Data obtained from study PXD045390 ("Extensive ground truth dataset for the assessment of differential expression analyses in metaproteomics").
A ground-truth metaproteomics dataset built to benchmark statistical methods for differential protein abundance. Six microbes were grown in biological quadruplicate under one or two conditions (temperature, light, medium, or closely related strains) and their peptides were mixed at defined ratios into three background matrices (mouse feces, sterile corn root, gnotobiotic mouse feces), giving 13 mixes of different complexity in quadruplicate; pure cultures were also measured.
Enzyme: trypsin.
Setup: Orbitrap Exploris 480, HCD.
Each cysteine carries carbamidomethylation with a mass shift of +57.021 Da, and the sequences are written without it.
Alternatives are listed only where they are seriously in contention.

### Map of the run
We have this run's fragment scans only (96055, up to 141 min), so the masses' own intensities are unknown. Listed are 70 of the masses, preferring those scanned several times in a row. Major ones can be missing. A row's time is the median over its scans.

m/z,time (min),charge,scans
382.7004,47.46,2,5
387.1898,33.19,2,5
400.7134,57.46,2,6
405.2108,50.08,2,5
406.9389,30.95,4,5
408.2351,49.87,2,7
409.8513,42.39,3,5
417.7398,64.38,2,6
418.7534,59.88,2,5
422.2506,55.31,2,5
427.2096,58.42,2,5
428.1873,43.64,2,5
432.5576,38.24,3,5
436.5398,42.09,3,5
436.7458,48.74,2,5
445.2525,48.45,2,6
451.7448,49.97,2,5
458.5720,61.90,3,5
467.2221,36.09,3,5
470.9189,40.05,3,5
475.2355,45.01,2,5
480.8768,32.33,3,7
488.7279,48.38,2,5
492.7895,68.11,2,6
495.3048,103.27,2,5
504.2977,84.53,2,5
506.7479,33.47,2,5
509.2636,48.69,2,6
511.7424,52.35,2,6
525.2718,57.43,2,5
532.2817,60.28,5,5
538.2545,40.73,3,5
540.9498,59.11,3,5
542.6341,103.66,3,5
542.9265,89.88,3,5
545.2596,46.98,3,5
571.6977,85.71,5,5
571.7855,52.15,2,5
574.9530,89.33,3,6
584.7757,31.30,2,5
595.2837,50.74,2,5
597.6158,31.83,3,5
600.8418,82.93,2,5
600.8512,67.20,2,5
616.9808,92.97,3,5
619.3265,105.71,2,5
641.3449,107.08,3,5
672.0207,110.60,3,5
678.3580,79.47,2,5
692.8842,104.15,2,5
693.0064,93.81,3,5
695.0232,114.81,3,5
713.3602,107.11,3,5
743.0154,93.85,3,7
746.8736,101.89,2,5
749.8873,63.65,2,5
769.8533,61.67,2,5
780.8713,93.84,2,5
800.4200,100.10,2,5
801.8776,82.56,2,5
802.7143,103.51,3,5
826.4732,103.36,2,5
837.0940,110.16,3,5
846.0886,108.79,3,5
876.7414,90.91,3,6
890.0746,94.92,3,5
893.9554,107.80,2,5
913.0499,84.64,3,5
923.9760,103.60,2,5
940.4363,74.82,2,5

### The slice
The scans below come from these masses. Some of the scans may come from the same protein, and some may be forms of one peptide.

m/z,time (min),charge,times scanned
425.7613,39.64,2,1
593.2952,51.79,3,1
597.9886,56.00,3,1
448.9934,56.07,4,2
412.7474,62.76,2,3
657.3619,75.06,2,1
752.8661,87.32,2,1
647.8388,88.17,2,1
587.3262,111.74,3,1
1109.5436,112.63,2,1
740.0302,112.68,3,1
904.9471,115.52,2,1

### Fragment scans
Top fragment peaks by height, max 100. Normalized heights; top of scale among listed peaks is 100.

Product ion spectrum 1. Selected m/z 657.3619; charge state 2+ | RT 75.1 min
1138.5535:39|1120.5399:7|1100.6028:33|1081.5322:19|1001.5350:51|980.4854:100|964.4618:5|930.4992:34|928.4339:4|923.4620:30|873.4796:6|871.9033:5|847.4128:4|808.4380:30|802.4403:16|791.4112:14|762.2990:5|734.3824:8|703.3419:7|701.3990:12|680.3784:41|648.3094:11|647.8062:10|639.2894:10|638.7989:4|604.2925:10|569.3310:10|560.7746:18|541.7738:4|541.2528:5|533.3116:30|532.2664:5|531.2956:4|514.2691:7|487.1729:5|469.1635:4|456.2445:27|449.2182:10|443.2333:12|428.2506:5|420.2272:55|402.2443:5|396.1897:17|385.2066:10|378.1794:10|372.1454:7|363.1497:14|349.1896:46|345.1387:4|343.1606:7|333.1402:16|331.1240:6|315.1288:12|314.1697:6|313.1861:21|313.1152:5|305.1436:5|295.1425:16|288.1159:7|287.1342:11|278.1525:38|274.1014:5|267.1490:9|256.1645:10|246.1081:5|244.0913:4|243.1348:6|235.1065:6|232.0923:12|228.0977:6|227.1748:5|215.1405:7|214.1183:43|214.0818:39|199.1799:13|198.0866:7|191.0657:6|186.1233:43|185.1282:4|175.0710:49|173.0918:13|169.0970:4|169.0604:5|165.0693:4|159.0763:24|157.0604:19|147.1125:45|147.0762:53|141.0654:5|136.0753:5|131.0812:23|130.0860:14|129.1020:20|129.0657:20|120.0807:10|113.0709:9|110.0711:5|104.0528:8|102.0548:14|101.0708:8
Matched peaks:
402.2443 y4
701.3990 y7 +GIE
802.4403 y8 +T
873.4796 y9 +A
930.4992 y10 +G
1001.5350 y11 +A
1100.6028 y12 +V
214.1183 b2 +NV
313.1861 b3 +V
186.1233 a2
102.0548 immonium E
Interpretation: NVVAGATGIEGLGR
Certainty: about even
Also possible: NVVAGATGLEGLGR [about even]
These differ only by I and L, which have the same mass.
Probable second peptide in the scan: SSGTGDQFLAAMK (2+), giving y1 147.1125, b2 175.0710, b3 232.0923, y2 278.1525, b4 333.1402, y3 349.1896, y4 420.2272, y5 533.3116, y6 680.3784, y7 808.4380, y8 923.4620, y9 980.4854, y10 1081.5322, y11 1138.5535

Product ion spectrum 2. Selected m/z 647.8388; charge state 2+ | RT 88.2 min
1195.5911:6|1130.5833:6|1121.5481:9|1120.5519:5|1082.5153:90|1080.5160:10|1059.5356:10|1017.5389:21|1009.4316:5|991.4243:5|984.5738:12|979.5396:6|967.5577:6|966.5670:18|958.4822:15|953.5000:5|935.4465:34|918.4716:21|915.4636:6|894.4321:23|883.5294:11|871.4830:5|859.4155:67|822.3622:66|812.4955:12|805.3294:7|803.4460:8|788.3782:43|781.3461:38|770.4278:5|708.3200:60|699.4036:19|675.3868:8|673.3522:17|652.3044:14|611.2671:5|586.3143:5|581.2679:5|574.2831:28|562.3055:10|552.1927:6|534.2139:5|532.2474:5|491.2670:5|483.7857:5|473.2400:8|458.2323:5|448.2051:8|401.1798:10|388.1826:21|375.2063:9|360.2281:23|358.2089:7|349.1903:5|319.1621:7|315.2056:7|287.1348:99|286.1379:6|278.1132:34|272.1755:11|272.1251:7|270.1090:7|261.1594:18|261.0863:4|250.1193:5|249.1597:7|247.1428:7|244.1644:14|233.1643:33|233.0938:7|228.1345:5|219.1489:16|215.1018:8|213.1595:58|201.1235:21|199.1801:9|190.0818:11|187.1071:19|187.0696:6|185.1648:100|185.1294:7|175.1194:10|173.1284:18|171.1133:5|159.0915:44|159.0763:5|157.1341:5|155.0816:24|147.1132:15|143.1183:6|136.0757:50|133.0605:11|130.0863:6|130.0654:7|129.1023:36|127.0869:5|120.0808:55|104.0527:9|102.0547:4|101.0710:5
Matched peaks:
147.1132 y1 +K
319.1621 y3 +GD
448.2051 y4 +E
611.2671 y5 +Y
708.3200 y6 +P
822.3622 y7 +N
935.4465 y8 +I
1082.5153 y9 +F
1195.5911 y10 +I
213.1595 b2 +VI
360.2281 b3 +F
129.1023 y1-H2O
130.0863 y1-NH3
805.3294 y7-NH3
185.1648 a2
102.0547 immonium E
120.0808 immonium F
136.0757 immonium Y
Interpretation: VIFINPYEGDK
Certainty: almost certain
Probable second peptide in the scan: LKEGTGILATVADVTDNPK (3+), giving y2 244.1644, y3 358.2089, y5 574.2831, y6 673.3522, b7 699.4036, y7 788.3782, y8 859.4155, b9 883.5294, y9 958.4822, b10 984.5738, y10 1059.5356

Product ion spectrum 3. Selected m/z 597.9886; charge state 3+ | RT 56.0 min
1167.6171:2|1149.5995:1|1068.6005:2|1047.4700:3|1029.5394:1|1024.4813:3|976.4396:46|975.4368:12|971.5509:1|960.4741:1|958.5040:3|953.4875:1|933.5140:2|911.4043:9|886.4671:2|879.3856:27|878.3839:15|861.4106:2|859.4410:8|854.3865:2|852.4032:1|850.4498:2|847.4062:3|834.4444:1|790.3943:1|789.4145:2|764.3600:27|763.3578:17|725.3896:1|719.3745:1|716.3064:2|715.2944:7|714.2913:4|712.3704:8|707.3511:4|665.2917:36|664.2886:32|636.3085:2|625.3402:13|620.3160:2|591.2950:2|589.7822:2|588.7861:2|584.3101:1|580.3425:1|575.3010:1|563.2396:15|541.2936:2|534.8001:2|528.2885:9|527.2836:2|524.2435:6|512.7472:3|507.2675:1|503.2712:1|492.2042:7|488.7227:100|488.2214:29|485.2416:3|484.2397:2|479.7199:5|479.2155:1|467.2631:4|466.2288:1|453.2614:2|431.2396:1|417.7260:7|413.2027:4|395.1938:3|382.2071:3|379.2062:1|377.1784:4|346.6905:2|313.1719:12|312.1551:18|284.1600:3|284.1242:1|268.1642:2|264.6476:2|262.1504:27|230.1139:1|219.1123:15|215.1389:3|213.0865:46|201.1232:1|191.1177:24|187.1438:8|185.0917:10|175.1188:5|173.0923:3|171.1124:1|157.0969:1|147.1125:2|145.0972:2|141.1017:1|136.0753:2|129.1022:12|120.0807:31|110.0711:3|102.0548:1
Matched peaks:
175.1188 y1 +R
431.2396 y5
528.2885 y6 +P
264.6476 y6++
625.3402 y7 +P
313.1719 y7++
712.3704 y8 +S
859.4410 y9 +F
958.5040 y10 +V
1029.5394 y11 +A
789.4145 y16++
215.1389 b2 +TL
346.6905 b6++
382.2071 b7++ +A
834.4444 b8 +A
417.7260 b8++
933.5140 b9 +V
467.2631 b9++
1167.6171 b11 +FS
584.3101 b11++
1149.5995 b11-H2O
575.3010 b11-H2O++
187.1438 a2
110.0711 immonium H
120.0807 immonium F
Interpretation: TLKPDHAAVFSPPAAGGR
Certainty: almost certain
Probable second peptide in the scan: FAPDVTADDSR (2+), giving b2 219.1123, y2 262.1504, y3 377.1784, y4 492.2042, y5 563.2396, y6 664.2886, y7 763.3578, y8 878.3839, y9 975.4368

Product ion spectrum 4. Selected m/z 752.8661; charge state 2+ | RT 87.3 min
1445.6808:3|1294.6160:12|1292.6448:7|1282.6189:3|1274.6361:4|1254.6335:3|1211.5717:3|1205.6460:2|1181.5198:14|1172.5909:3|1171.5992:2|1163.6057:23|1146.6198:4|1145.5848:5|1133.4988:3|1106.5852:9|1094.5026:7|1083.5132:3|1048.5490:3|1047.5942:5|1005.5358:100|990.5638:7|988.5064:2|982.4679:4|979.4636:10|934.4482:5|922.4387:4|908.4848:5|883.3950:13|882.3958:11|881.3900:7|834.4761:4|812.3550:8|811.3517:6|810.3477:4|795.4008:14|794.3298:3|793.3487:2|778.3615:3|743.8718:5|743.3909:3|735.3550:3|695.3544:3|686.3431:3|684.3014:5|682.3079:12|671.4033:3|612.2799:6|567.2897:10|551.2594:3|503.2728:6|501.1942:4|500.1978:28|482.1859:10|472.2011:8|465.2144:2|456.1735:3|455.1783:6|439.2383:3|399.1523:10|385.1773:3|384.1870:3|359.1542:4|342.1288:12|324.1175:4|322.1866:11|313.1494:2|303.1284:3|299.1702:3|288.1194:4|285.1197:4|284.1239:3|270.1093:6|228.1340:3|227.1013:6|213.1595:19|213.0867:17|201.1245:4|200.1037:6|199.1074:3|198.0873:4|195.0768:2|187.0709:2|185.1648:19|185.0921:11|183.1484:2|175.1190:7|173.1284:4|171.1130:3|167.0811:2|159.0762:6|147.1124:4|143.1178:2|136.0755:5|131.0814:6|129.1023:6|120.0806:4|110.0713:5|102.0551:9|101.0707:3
Matched peaks:
175.1190 y1 +R
567.2897 y4 +QYT
795.4008 y6 +LD
908.4848 y7 +I
1005.5358 y8 +P
503.2728 y8++
1106.5852 y9 +T
1163.6057 y10 +G
1292.6448 y11 +E
695.3544 y12++ +P
213.0867 b2 +DP
342.1288 b3 +E
399.1523 b4 +G
500.1978 b5 +T
988.5064 y8-NH3
1145.5848 y10-H2O
1274.6361 y11-H2O
686.3431 y12-H2O++
195.0768 b2-H2O
324.1175 b3-H2O
482.1859 b5-H2O
185.0921 a2
472.2011 a5
131.0814 internal GT-CO
159.0762 internal GT
171.1130 internal TP-CO
187.0709 internal EG
199.1074 internal TP
227.1013 internal PE
270.1093 internal EGT-H2O
284.1239 internal PEG
288.1194 internal EGT
101.0707 immonium Q
102.0551 immonium E
136.0755 immonium Y
Interpretation: DPEGTPILDQYTR
Certainty: almost certain

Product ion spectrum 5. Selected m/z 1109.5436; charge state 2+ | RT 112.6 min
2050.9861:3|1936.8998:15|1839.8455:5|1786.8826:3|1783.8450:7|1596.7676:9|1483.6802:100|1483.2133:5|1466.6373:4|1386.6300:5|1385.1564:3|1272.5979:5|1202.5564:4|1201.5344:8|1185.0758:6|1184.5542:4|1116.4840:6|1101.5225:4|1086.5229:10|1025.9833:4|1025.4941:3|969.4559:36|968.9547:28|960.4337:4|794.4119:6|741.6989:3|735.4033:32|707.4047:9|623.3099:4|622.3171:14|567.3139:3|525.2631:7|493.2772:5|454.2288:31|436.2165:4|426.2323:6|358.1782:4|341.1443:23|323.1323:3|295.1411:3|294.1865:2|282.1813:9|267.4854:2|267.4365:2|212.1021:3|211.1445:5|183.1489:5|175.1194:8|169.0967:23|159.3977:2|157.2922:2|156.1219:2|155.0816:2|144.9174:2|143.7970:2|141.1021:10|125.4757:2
Matched peaks:
175.1194 y1 +R
794.4119 y7
1086.5229 y9 +YE
1201.5344 y10 +D
1272.5979 y11 +A
1386.6300 y12 +N
1483.6802 y13 +P
1596.7676 y14 +I
1839.8455 y17 +GGE
1936.8998 y18 +P
968.9547 y18++
1025.4941 y19++ +L
169.0967 b2 +AP
282.1813 b3 +L
493.2772 b6 +PGG
622.3171 b7 +E
735.4033 b8 +I
1466.6373 y13-NH3
960.4337 y18-NH3++
141.1021 a2
707.4047 a8
155.0816 internal PG
183.1489 internal PL-CO
211.1445 internal PL
212.1021 internal PN
341.1443 internal PGGE
454.2288 internal EIPN
969.4559 y18++ 13C
Interpretation: APLPGGEIPNADYESFANSLR
Certainty: almost certain

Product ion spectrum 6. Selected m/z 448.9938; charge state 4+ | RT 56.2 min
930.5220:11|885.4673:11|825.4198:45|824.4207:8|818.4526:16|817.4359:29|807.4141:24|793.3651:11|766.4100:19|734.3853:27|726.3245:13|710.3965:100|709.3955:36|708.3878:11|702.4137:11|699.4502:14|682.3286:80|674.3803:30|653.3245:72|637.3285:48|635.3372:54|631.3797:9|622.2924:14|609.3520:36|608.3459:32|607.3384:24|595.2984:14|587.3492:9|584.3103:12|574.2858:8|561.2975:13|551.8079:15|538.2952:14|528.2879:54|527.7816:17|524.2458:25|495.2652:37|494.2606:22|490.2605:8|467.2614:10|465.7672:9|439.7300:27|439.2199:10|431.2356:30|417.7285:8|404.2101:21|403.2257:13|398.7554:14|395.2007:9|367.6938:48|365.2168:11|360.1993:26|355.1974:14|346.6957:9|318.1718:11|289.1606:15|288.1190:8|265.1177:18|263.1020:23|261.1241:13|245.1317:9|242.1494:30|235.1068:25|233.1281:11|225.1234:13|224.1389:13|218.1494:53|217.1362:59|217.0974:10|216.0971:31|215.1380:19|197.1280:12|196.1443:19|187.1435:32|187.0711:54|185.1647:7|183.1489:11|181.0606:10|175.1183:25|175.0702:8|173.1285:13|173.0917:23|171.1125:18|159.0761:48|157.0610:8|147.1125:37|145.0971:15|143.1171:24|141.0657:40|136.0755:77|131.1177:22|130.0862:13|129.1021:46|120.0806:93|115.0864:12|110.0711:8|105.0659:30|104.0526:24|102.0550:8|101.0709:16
Matched peaks:
175.1183 y1 +R
289.1606 y3 +GG
360.1993 y4 +A
431.2356 y5 +A
528.2879 y6 +P
215.1380 b2 +TL
346.6957 b6++
417.7285 b8++ +AA
467.2614 b9++ +V
584.3103 b11++ +FS
197.1280 b2-H2O
538.2952 b5-NH3
187.1435 a2
110.0711 immonium H
120.0806 immonium F
Interpretation: TLKPDHAAVFSPPAAGGR at M+1
Certainty: almost certain

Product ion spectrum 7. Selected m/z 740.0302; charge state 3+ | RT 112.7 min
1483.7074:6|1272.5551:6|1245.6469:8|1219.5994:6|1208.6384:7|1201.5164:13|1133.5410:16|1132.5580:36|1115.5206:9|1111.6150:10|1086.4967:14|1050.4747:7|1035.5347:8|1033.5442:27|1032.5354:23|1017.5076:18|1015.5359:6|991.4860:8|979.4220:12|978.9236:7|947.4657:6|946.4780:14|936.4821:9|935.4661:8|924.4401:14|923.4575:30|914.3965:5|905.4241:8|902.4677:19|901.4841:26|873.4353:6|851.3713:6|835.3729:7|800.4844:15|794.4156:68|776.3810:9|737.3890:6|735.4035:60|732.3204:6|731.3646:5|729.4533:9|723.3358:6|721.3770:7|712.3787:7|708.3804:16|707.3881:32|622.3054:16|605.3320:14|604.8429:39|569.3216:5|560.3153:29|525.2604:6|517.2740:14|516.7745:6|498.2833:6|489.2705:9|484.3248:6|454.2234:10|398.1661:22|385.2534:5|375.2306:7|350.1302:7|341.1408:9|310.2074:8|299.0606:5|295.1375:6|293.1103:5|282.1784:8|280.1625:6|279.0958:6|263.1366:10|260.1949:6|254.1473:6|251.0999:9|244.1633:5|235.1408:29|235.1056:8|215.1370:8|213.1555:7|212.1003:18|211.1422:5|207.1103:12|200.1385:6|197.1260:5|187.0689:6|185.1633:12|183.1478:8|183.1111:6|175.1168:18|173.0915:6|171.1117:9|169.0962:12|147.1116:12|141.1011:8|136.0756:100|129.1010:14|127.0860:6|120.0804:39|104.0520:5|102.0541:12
The same neutral mass as scan 5, at another charge and at about the same time. The peaks in common include that scan's b2, b3, b8, y1, y7 and y13.
Matched peaks:
175.1168 y1 +R
375.2306 y3 +SL
489.2705 y4 +N
560.3153 y5 +A
707.3881 y6 +F
794.4156 y7 +S
923.4575 y8 +E
1483.7074 y13
169.0962 b2 +AP
282.1784 b3 +L
735.4035 b8
1132.5580 b12
1115.5206 b12-NH3
141.1011 a2
212.1003 internal PGG
398.1661 internal PNAD
102.0541 immonium E
120.0804 immonium F
136.0756 immonium Y
Interpretation: APLPGGEIPNADYESFANSLR
Certainty: almost certain

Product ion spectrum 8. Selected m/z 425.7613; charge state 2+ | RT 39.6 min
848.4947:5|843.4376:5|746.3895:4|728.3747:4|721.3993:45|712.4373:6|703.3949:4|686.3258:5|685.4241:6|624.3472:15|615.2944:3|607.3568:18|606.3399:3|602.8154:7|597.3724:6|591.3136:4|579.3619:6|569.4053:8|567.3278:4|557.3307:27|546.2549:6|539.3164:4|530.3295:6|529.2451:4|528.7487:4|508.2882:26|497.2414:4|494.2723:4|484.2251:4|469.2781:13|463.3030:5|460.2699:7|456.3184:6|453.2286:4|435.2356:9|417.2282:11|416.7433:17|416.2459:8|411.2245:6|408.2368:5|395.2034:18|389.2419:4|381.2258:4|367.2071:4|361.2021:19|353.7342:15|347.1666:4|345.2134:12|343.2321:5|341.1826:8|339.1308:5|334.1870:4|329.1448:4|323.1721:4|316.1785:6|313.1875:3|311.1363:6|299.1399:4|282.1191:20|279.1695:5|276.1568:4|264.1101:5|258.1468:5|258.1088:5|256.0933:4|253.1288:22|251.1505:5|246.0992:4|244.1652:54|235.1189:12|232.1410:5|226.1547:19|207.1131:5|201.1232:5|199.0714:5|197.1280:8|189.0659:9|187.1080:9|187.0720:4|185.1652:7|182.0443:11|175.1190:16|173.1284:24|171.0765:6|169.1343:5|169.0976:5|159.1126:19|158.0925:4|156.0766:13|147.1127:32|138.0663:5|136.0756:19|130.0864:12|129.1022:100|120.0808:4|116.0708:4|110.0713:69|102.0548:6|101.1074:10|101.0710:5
Matched peaks:
147.1127 y1 +K
244.1652 y2 +P
343.2321 y3 +V
456.3184 y4 +I
569.4053 y5 +I
353.7342 y6++ +H
282.1191 b3 +GSH
395.2034 b4 +I
508.2882 b5 +I
607.3568 b6 +V
129.1022 y1-H2O
130.0864 y1-NH3
226.1547 y2-H2O
264.1101 b3-H2O
367.2071 a4
579.3619 a6
463.3030 internal HIIV
101.1074 immonium K
110.0713 immonium H
Interpretation: GSHIIVPK
Certainty: almost certain

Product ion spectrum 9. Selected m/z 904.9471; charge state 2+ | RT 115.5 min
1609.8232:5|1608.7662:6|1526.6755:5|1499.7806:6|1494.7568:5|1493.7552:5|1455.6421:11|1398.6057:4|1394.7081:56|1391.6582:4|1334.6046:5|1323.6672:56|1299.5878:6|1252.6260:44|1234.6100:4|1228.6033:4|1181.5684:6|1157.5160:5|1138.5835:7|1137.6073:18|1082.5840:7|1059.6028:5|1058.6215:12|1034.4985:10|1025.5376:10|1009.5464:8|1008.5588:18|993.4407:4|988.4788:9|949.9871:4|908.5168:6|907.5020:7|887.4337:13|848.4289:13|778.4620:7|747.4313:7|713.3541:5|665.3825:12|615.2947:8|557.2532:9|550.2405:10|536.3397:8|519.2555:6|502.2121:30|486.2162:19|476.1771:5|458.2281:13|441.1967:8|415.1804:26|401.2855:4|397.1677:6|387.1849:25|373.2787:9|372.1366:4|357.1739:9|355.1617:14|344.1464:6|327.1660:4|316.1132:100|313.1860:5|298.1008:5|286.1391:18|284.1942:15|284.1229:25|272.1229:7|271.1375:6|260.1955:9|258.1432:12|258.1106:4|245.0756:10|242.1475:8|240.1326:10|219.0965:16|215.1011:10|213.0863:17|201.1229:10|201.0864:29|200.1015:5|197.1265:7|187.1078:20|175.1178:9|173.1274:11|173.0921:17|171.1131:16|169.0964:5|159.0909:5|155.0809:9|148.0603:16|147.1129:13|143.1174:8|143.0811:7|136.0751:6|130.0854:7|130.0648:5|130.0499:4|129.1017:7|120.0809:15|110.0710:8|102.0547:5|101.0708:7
Matched peaks:
147.1129 y1 +K
260.1955 y2 +L
373.2787 y3 +L
536.3397 y4 +Y
665.3825 y5 +E
778.4620 y6 +I
907.5020 y7 +E
1008.5588 y8 +T
1137.6073 y9 +E
1252.6260 y10 +D
1323.6672 y11 +A
1394.7081 y12 +A
1493.7552 y13 +V
201.0864 b2 +AE
316.1132 b3 +D
415.1804 b4 +V
486.2162 b5 +A
557.2532 b6 +A
129.1017 y1-H2O
130.0854 y1-NH3
1234.6100 y10-H2O
298.1008 b3-H2O
397.1677 b4-H2O
173.0921 a2
387.1849 a4
143.0811 internal AA
143.1174 internal VA-CO
171.1131 internal VA
187.1078 internal DV-CO
215.1011 internal DV
242.1475 internal VAA
245.0756 internal ED
286.1391 internal DVA
344.1464 internal EDV
357.1739 internal DVAA
102.0547 immonium E
136.0751 immonium Y
1494.7568 y13 13C
Interpretation: AEDVAADETEIEYLLK
Certainty: almost certain
Probable second peptide in the scan: SLGLSVELENTKLDEAQAAQLPDAAE (3+), giving y1 148.0603, b2 201.1229, y2 219.0965, b3 258.1432, y5 502.2121, y6 615.2947, b14 1499.7806

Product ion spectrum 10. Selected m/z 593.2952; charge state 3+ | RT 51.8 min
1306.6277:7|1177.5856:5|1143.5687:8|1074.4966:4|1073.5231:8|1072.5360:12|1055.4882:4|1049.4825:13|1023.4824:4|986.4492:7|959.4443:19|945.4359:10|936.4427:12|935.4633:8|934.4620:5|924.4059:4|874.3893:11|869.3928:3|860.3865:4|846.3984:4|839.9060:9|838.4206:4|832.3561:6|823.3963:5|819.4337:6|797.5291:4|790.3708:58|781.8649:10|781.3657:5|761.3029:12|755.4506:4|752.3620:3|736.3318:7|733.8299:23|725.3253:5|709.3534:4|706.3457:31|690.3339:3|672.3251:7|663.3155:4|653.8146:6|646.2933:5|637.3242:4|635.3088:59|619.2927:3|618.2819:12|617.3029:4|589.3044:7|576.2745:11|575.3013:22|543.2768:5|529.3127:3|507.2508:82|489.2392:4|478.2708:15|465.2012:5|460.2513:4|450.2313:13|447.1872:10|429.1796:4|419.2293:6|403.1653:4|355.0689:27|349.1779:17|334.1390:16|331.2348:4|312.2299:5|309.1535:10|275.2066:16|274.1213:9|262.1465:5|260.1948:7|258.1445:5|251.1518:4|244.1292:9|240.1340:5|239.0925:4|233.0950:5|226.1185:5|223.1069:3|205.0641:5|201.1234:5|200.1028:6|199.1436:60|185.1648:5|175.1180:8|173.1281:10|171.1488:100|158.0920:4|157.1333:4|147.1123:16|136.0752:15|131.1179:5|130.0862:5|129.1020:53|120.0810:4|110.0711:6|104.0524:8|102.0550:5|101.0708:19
Matched peaks:
175.1180 y1 +R
262.1465 y2 +S
349.1779 y3 +S
450.2313 y4 +T
507.2508 y5 +G
635.3088 y6 +Q
706.3457 y7 +A
819.4337 y8 +L
934.4620 y9 +D
1049.4825 y10 +D
1177.5856 y11 +K
589.3044 y11++
1306.6277 y12 +E
653.8146 y12++
733.8299 y13++ +C
790.3708 y14++ +L
839.9060 y15++ +V
199.1436 b2 +VV
312.2299 b3 +L
959.4443 b8
1072.5360 b9 +L
1143.5687 b10 +A
158.0920 y1-NH3
489.2392 y5-H2O
617.3029 y6-H2O
618.2819 y6-NH3
309.1535 y6-H2O++
725.3253 y13-NH3++
781.3657 y14-H2O++
781.8649 y14-NH3++
1055.4882 b9-NH3
171.1488 a2
200.1028 internal AQ
240.1340 internal EK-H2O
244.1292 internal KD
258.1445 internal EK
274.1213 internal LC
403.1653 internal LCE
101.0708 immonium Q
102.0550 immonium E
Interpretation: VVLCEKDDLAQGTSSR
Certainty: almost certain

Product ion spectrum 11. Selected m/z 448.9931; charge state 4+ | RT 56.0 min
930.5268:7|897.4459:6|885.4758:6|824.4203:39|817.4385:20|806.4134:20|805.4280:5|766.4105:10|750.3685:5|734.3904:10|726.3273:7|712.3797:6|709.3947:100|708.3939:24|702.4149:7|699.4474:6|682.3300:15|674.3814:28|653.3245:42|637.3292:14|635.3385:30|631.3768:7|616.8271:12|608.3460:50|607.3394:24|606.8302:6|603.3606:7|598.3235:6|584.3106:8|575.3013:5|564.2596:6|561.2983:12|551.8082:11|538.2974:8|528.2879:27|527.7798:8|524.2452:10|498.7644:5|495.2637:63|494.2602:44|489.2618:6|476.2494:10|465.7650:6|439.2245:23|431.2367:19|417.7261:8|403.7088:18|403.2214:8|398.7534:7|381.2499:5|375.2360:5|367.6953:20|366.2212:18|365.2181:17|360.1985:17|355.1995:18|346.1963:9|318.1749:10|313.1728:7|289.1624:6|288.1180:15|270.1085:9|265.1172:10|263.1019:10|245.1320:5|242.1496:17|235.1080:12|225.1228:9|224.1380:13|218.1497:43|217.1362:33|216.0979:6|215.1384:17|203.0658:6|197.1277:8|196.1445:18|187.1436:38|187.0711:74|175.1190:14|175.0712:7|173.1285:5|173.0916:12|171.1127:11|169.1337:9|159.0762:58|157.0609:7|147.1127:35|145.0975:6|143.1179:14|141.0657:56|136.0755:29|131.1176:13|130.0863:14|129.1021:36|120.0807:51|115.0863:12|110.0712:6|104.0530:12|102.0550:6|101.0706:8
Matched peaks:
175.1190 y1 +R
289.1624 y3 +GG
360.1985 y4 +A
431.2367 y5 +A
528.2879 y6 +P
313.1728 y7++ +P
712.3797 y8 +S
215.1384 b2 +TL
417.7261 b8++
584.3106 b11++ +VFS
197.1277 b2-H2O
575.3013 b11-H2O++
187.1436 a2
110.0712 immonium H
120.0807 immonium F
Interpretation: TLKPDHAAVFSPPAAGGR at M+1
Certainty: highly likely

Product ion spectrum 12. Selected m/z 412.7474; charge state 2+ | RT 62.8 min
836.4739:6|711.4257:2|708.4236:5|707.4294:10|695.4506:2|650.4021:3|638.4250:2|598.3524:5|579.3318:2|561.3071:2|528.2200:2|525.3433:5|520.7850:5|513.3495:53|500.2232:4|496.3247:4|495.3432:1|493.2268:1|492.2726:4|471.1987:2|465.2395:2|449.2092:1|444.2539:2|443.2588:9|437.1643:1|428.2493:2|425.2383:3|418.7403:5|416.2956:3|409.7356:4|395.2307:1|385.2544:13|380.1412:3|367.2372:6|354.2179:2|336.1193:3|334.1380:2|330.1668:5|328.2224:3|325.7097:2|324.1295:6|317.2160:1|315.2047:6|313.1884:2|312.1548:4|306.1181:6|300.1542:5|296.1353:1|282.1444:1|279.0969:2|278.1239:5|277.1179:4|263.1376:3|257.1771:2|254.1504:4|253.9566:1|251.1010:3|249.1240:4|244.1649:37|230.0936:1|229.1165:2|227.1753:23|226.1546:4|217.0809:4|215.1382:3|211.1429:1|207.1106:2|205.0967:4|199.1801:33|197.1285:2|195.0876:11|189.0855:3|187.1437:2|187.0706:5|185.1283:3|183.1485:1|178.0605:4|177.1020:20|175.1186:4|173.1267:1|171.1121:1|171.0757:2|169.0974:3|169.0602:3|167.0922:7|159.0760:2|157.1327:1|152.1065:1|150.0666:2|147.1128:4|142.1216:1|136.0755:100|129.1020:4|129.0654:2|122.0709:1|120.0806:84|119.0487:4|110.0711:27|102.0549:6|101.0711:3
Matched peaks:
147.1128 y1 +K
244.1649 y2 +P
315.2047 y3 +A
525.3433 y5 +LP
638.4250 y6 +L
695.4506 y7 +G
187.0706 b2 +EG
300.1542 b3 +L
129.1020 y1-H2O
226.1546 y2-H2O
169.0602 b2-H2O
282.1444 b3-H2O
395.2307 b4-H2O
492.2726 b5-H2O
102.0549 a1
159.0760 a2
Interpretation: EGLLPAPK
Certainty: highly likely
Probable second peptide in the scan: ILTDYGFEGHPLRK (4+), giving b2 227.1753, b3 328.2224, y3 416.2956, y4 513.3495, y6 707.4294, y7 836.4739

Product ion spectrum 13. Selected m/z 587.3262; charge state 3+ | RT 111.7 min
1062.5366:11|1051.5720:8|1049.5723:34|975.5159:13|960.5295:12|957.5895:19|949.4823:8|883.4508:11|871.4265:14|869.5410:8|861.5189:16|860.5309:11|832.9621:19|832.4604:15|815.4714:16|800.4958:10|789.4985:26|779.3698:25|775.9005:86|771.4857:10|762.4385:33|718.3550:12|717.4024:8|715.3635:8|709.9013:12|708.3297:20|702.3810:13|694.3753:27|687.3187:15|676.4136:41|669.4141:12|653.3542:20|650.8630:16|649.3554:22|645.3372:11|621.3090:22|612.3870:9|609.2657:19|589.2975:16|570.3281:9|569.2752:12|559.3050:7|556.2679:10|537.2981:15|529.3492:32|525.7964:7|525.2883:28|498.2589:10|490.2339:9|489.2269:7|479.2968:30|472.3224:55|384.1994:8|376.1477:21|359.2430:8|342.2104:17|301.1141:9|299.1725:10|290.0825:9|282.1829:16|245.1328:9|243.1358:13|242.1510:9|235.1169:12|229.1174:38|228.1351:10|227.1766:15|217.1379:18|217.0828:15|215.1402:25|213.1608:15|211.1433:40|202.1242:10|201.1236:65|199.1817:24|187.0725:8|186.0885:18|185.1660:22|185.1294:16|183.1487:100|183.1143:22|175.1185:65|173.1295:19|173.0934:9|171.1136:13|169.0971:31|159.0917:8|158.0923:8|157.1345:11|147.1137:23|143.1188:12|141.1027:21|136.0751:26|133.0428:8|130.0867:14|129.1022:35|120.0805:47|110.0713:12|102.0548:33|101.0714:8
Matched peaks:
175.1185 y1 +R
589.2975 y4 +WPM
702.3810 y5 +I
815.4714 y6 +I
1049.5723 y8 +PH
525.2883 y8++
653.3542 y11++ +NAA
709.9013 y12++ +L
229.1174 b2 +EV
342.2104 b3 +L
158.0923 y1-NH3
694.3753 b7-NH3
102.0548 a1
201.1236 a2
299.1725 internal LNA
110.0713 immonium H
159.0917 immonium W
Interpretation: EVLLNAAPHIIWPMR
Certainty: almost certain
Probable second peptide in the scan: TDPALFGLALR (2+), giving b2 217.0828, y3 359.2430, b5 498.2589, y5 529.3492, y7 789.4985, y9 957.5895

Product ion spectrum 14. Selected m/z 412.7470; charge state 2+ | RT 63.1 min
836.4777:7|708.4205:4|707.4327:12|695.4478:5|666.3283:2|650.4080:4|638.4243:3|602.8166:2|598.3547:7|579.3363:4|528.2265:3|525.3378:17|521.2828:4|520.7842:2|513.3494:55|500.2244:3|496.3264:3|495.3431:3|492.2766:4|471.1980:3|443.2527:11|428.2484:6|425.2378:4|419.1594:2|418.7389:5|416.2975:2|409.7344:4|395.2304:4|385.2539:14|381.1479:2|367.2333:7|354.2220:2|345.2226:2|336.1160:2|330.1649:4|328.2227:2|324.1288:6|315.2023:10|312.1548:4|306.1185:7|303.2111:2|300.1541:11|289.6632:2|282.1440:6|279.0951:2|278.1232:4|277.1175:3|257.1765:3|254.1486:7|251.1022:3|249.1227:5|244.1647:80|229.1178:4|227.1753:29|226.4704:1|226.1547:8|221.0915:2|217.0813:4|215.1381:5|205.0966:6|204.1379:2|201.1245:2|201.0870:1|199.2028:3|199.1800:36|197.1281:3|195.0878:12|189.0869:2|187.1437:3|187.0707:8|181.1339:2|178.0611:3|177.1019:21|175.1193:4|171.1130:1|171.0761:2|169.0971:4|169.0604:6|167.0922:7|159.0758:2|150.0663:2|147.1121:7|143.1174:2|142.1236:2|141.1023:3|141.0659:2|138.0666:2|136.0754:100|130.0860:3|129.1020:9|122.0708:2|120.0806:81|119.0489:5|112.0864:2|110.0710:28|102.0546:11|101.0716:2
The same precursor as scan 12 and at about the same time. Shared peaks include that scan's b2, b3, y1, y2, y3, y5, y6 and y7.
Matched peaks:
147.1121 y1 +K
244.1647 y2 +P
315.2023 y3 +A
525.3378 y5 +LP
638.4243 y6 +L
695.4478 y7 +G
187.0707 b2 +EG
300.1541 b3 +L
129.1020 y1-H2O
130.0860 y1-NH3
226.1547 y2-H2O
169.0604 b2-H2O
282.1440 b3-H2O
395.2304 b4-H2O
492.2766 b5-H2O
102.0546 a1
159.0758 a2
Interpretation: EGLLPAPK
Certainty: almost certain
Probable second peptide in the scan: ILTDYGFEGHPLRK (4+), giving b2 227.1753, y2 303.2111, b3 328.2227, y3 416.2975, y4 513.3494, y5 650.4080, y6 707.4327

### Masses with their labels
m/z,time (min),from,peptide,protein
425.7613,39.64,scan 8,GSHIIVPK,eryB
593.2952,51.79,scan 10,VVLCEKDDLAQGTSSR,eryB
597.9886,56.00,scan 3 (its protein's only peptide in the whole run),TLKPDHAAVFSPPAAGGR,TetR family transcriptional regulator (Q1MBL3) (rests on one peptide)
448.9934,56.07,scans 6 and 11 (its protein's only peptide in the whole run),TLKPDHAAVFSPPAAGGR at M+1,TetR family transcriptional regulator (Q1MBL3) (rests on one peptide)
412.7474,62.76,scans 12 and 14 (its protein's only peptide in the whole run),EGLLPAPK,rpsU1 (rests on one peptide)
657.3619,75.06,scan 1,NVVAGATGIEGLGR (I or L uncertain),eryB
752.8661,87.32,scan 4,DPEGTPILDQYTR,eryB
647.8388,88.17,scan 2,VIFINPYEGDK,eryB
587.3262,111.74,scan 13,EVLLNAAPHIIWPMR,eryB
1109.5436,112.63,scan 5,APLPGGEIPNADYESFANSLR,eryB
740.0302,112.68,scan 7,APLPGGEIPNADYESFANSLR,eryB
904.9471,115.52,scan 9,AEDVAADETEIEYLLK,eryB

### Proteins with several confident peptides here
- Scans 1, 2, 4, 5, 7, 8, 9, 10 and 13: 8 peptides of Glycerol-3-phosphate dehydrogenase (eryB, Q1M4Q4, Rhizobium johnstonii). These scans cover residues 32-47, 75-89, 131-143, 237-244, 261-271, 285-300, 389-409 and 433-446 of its 503 residues.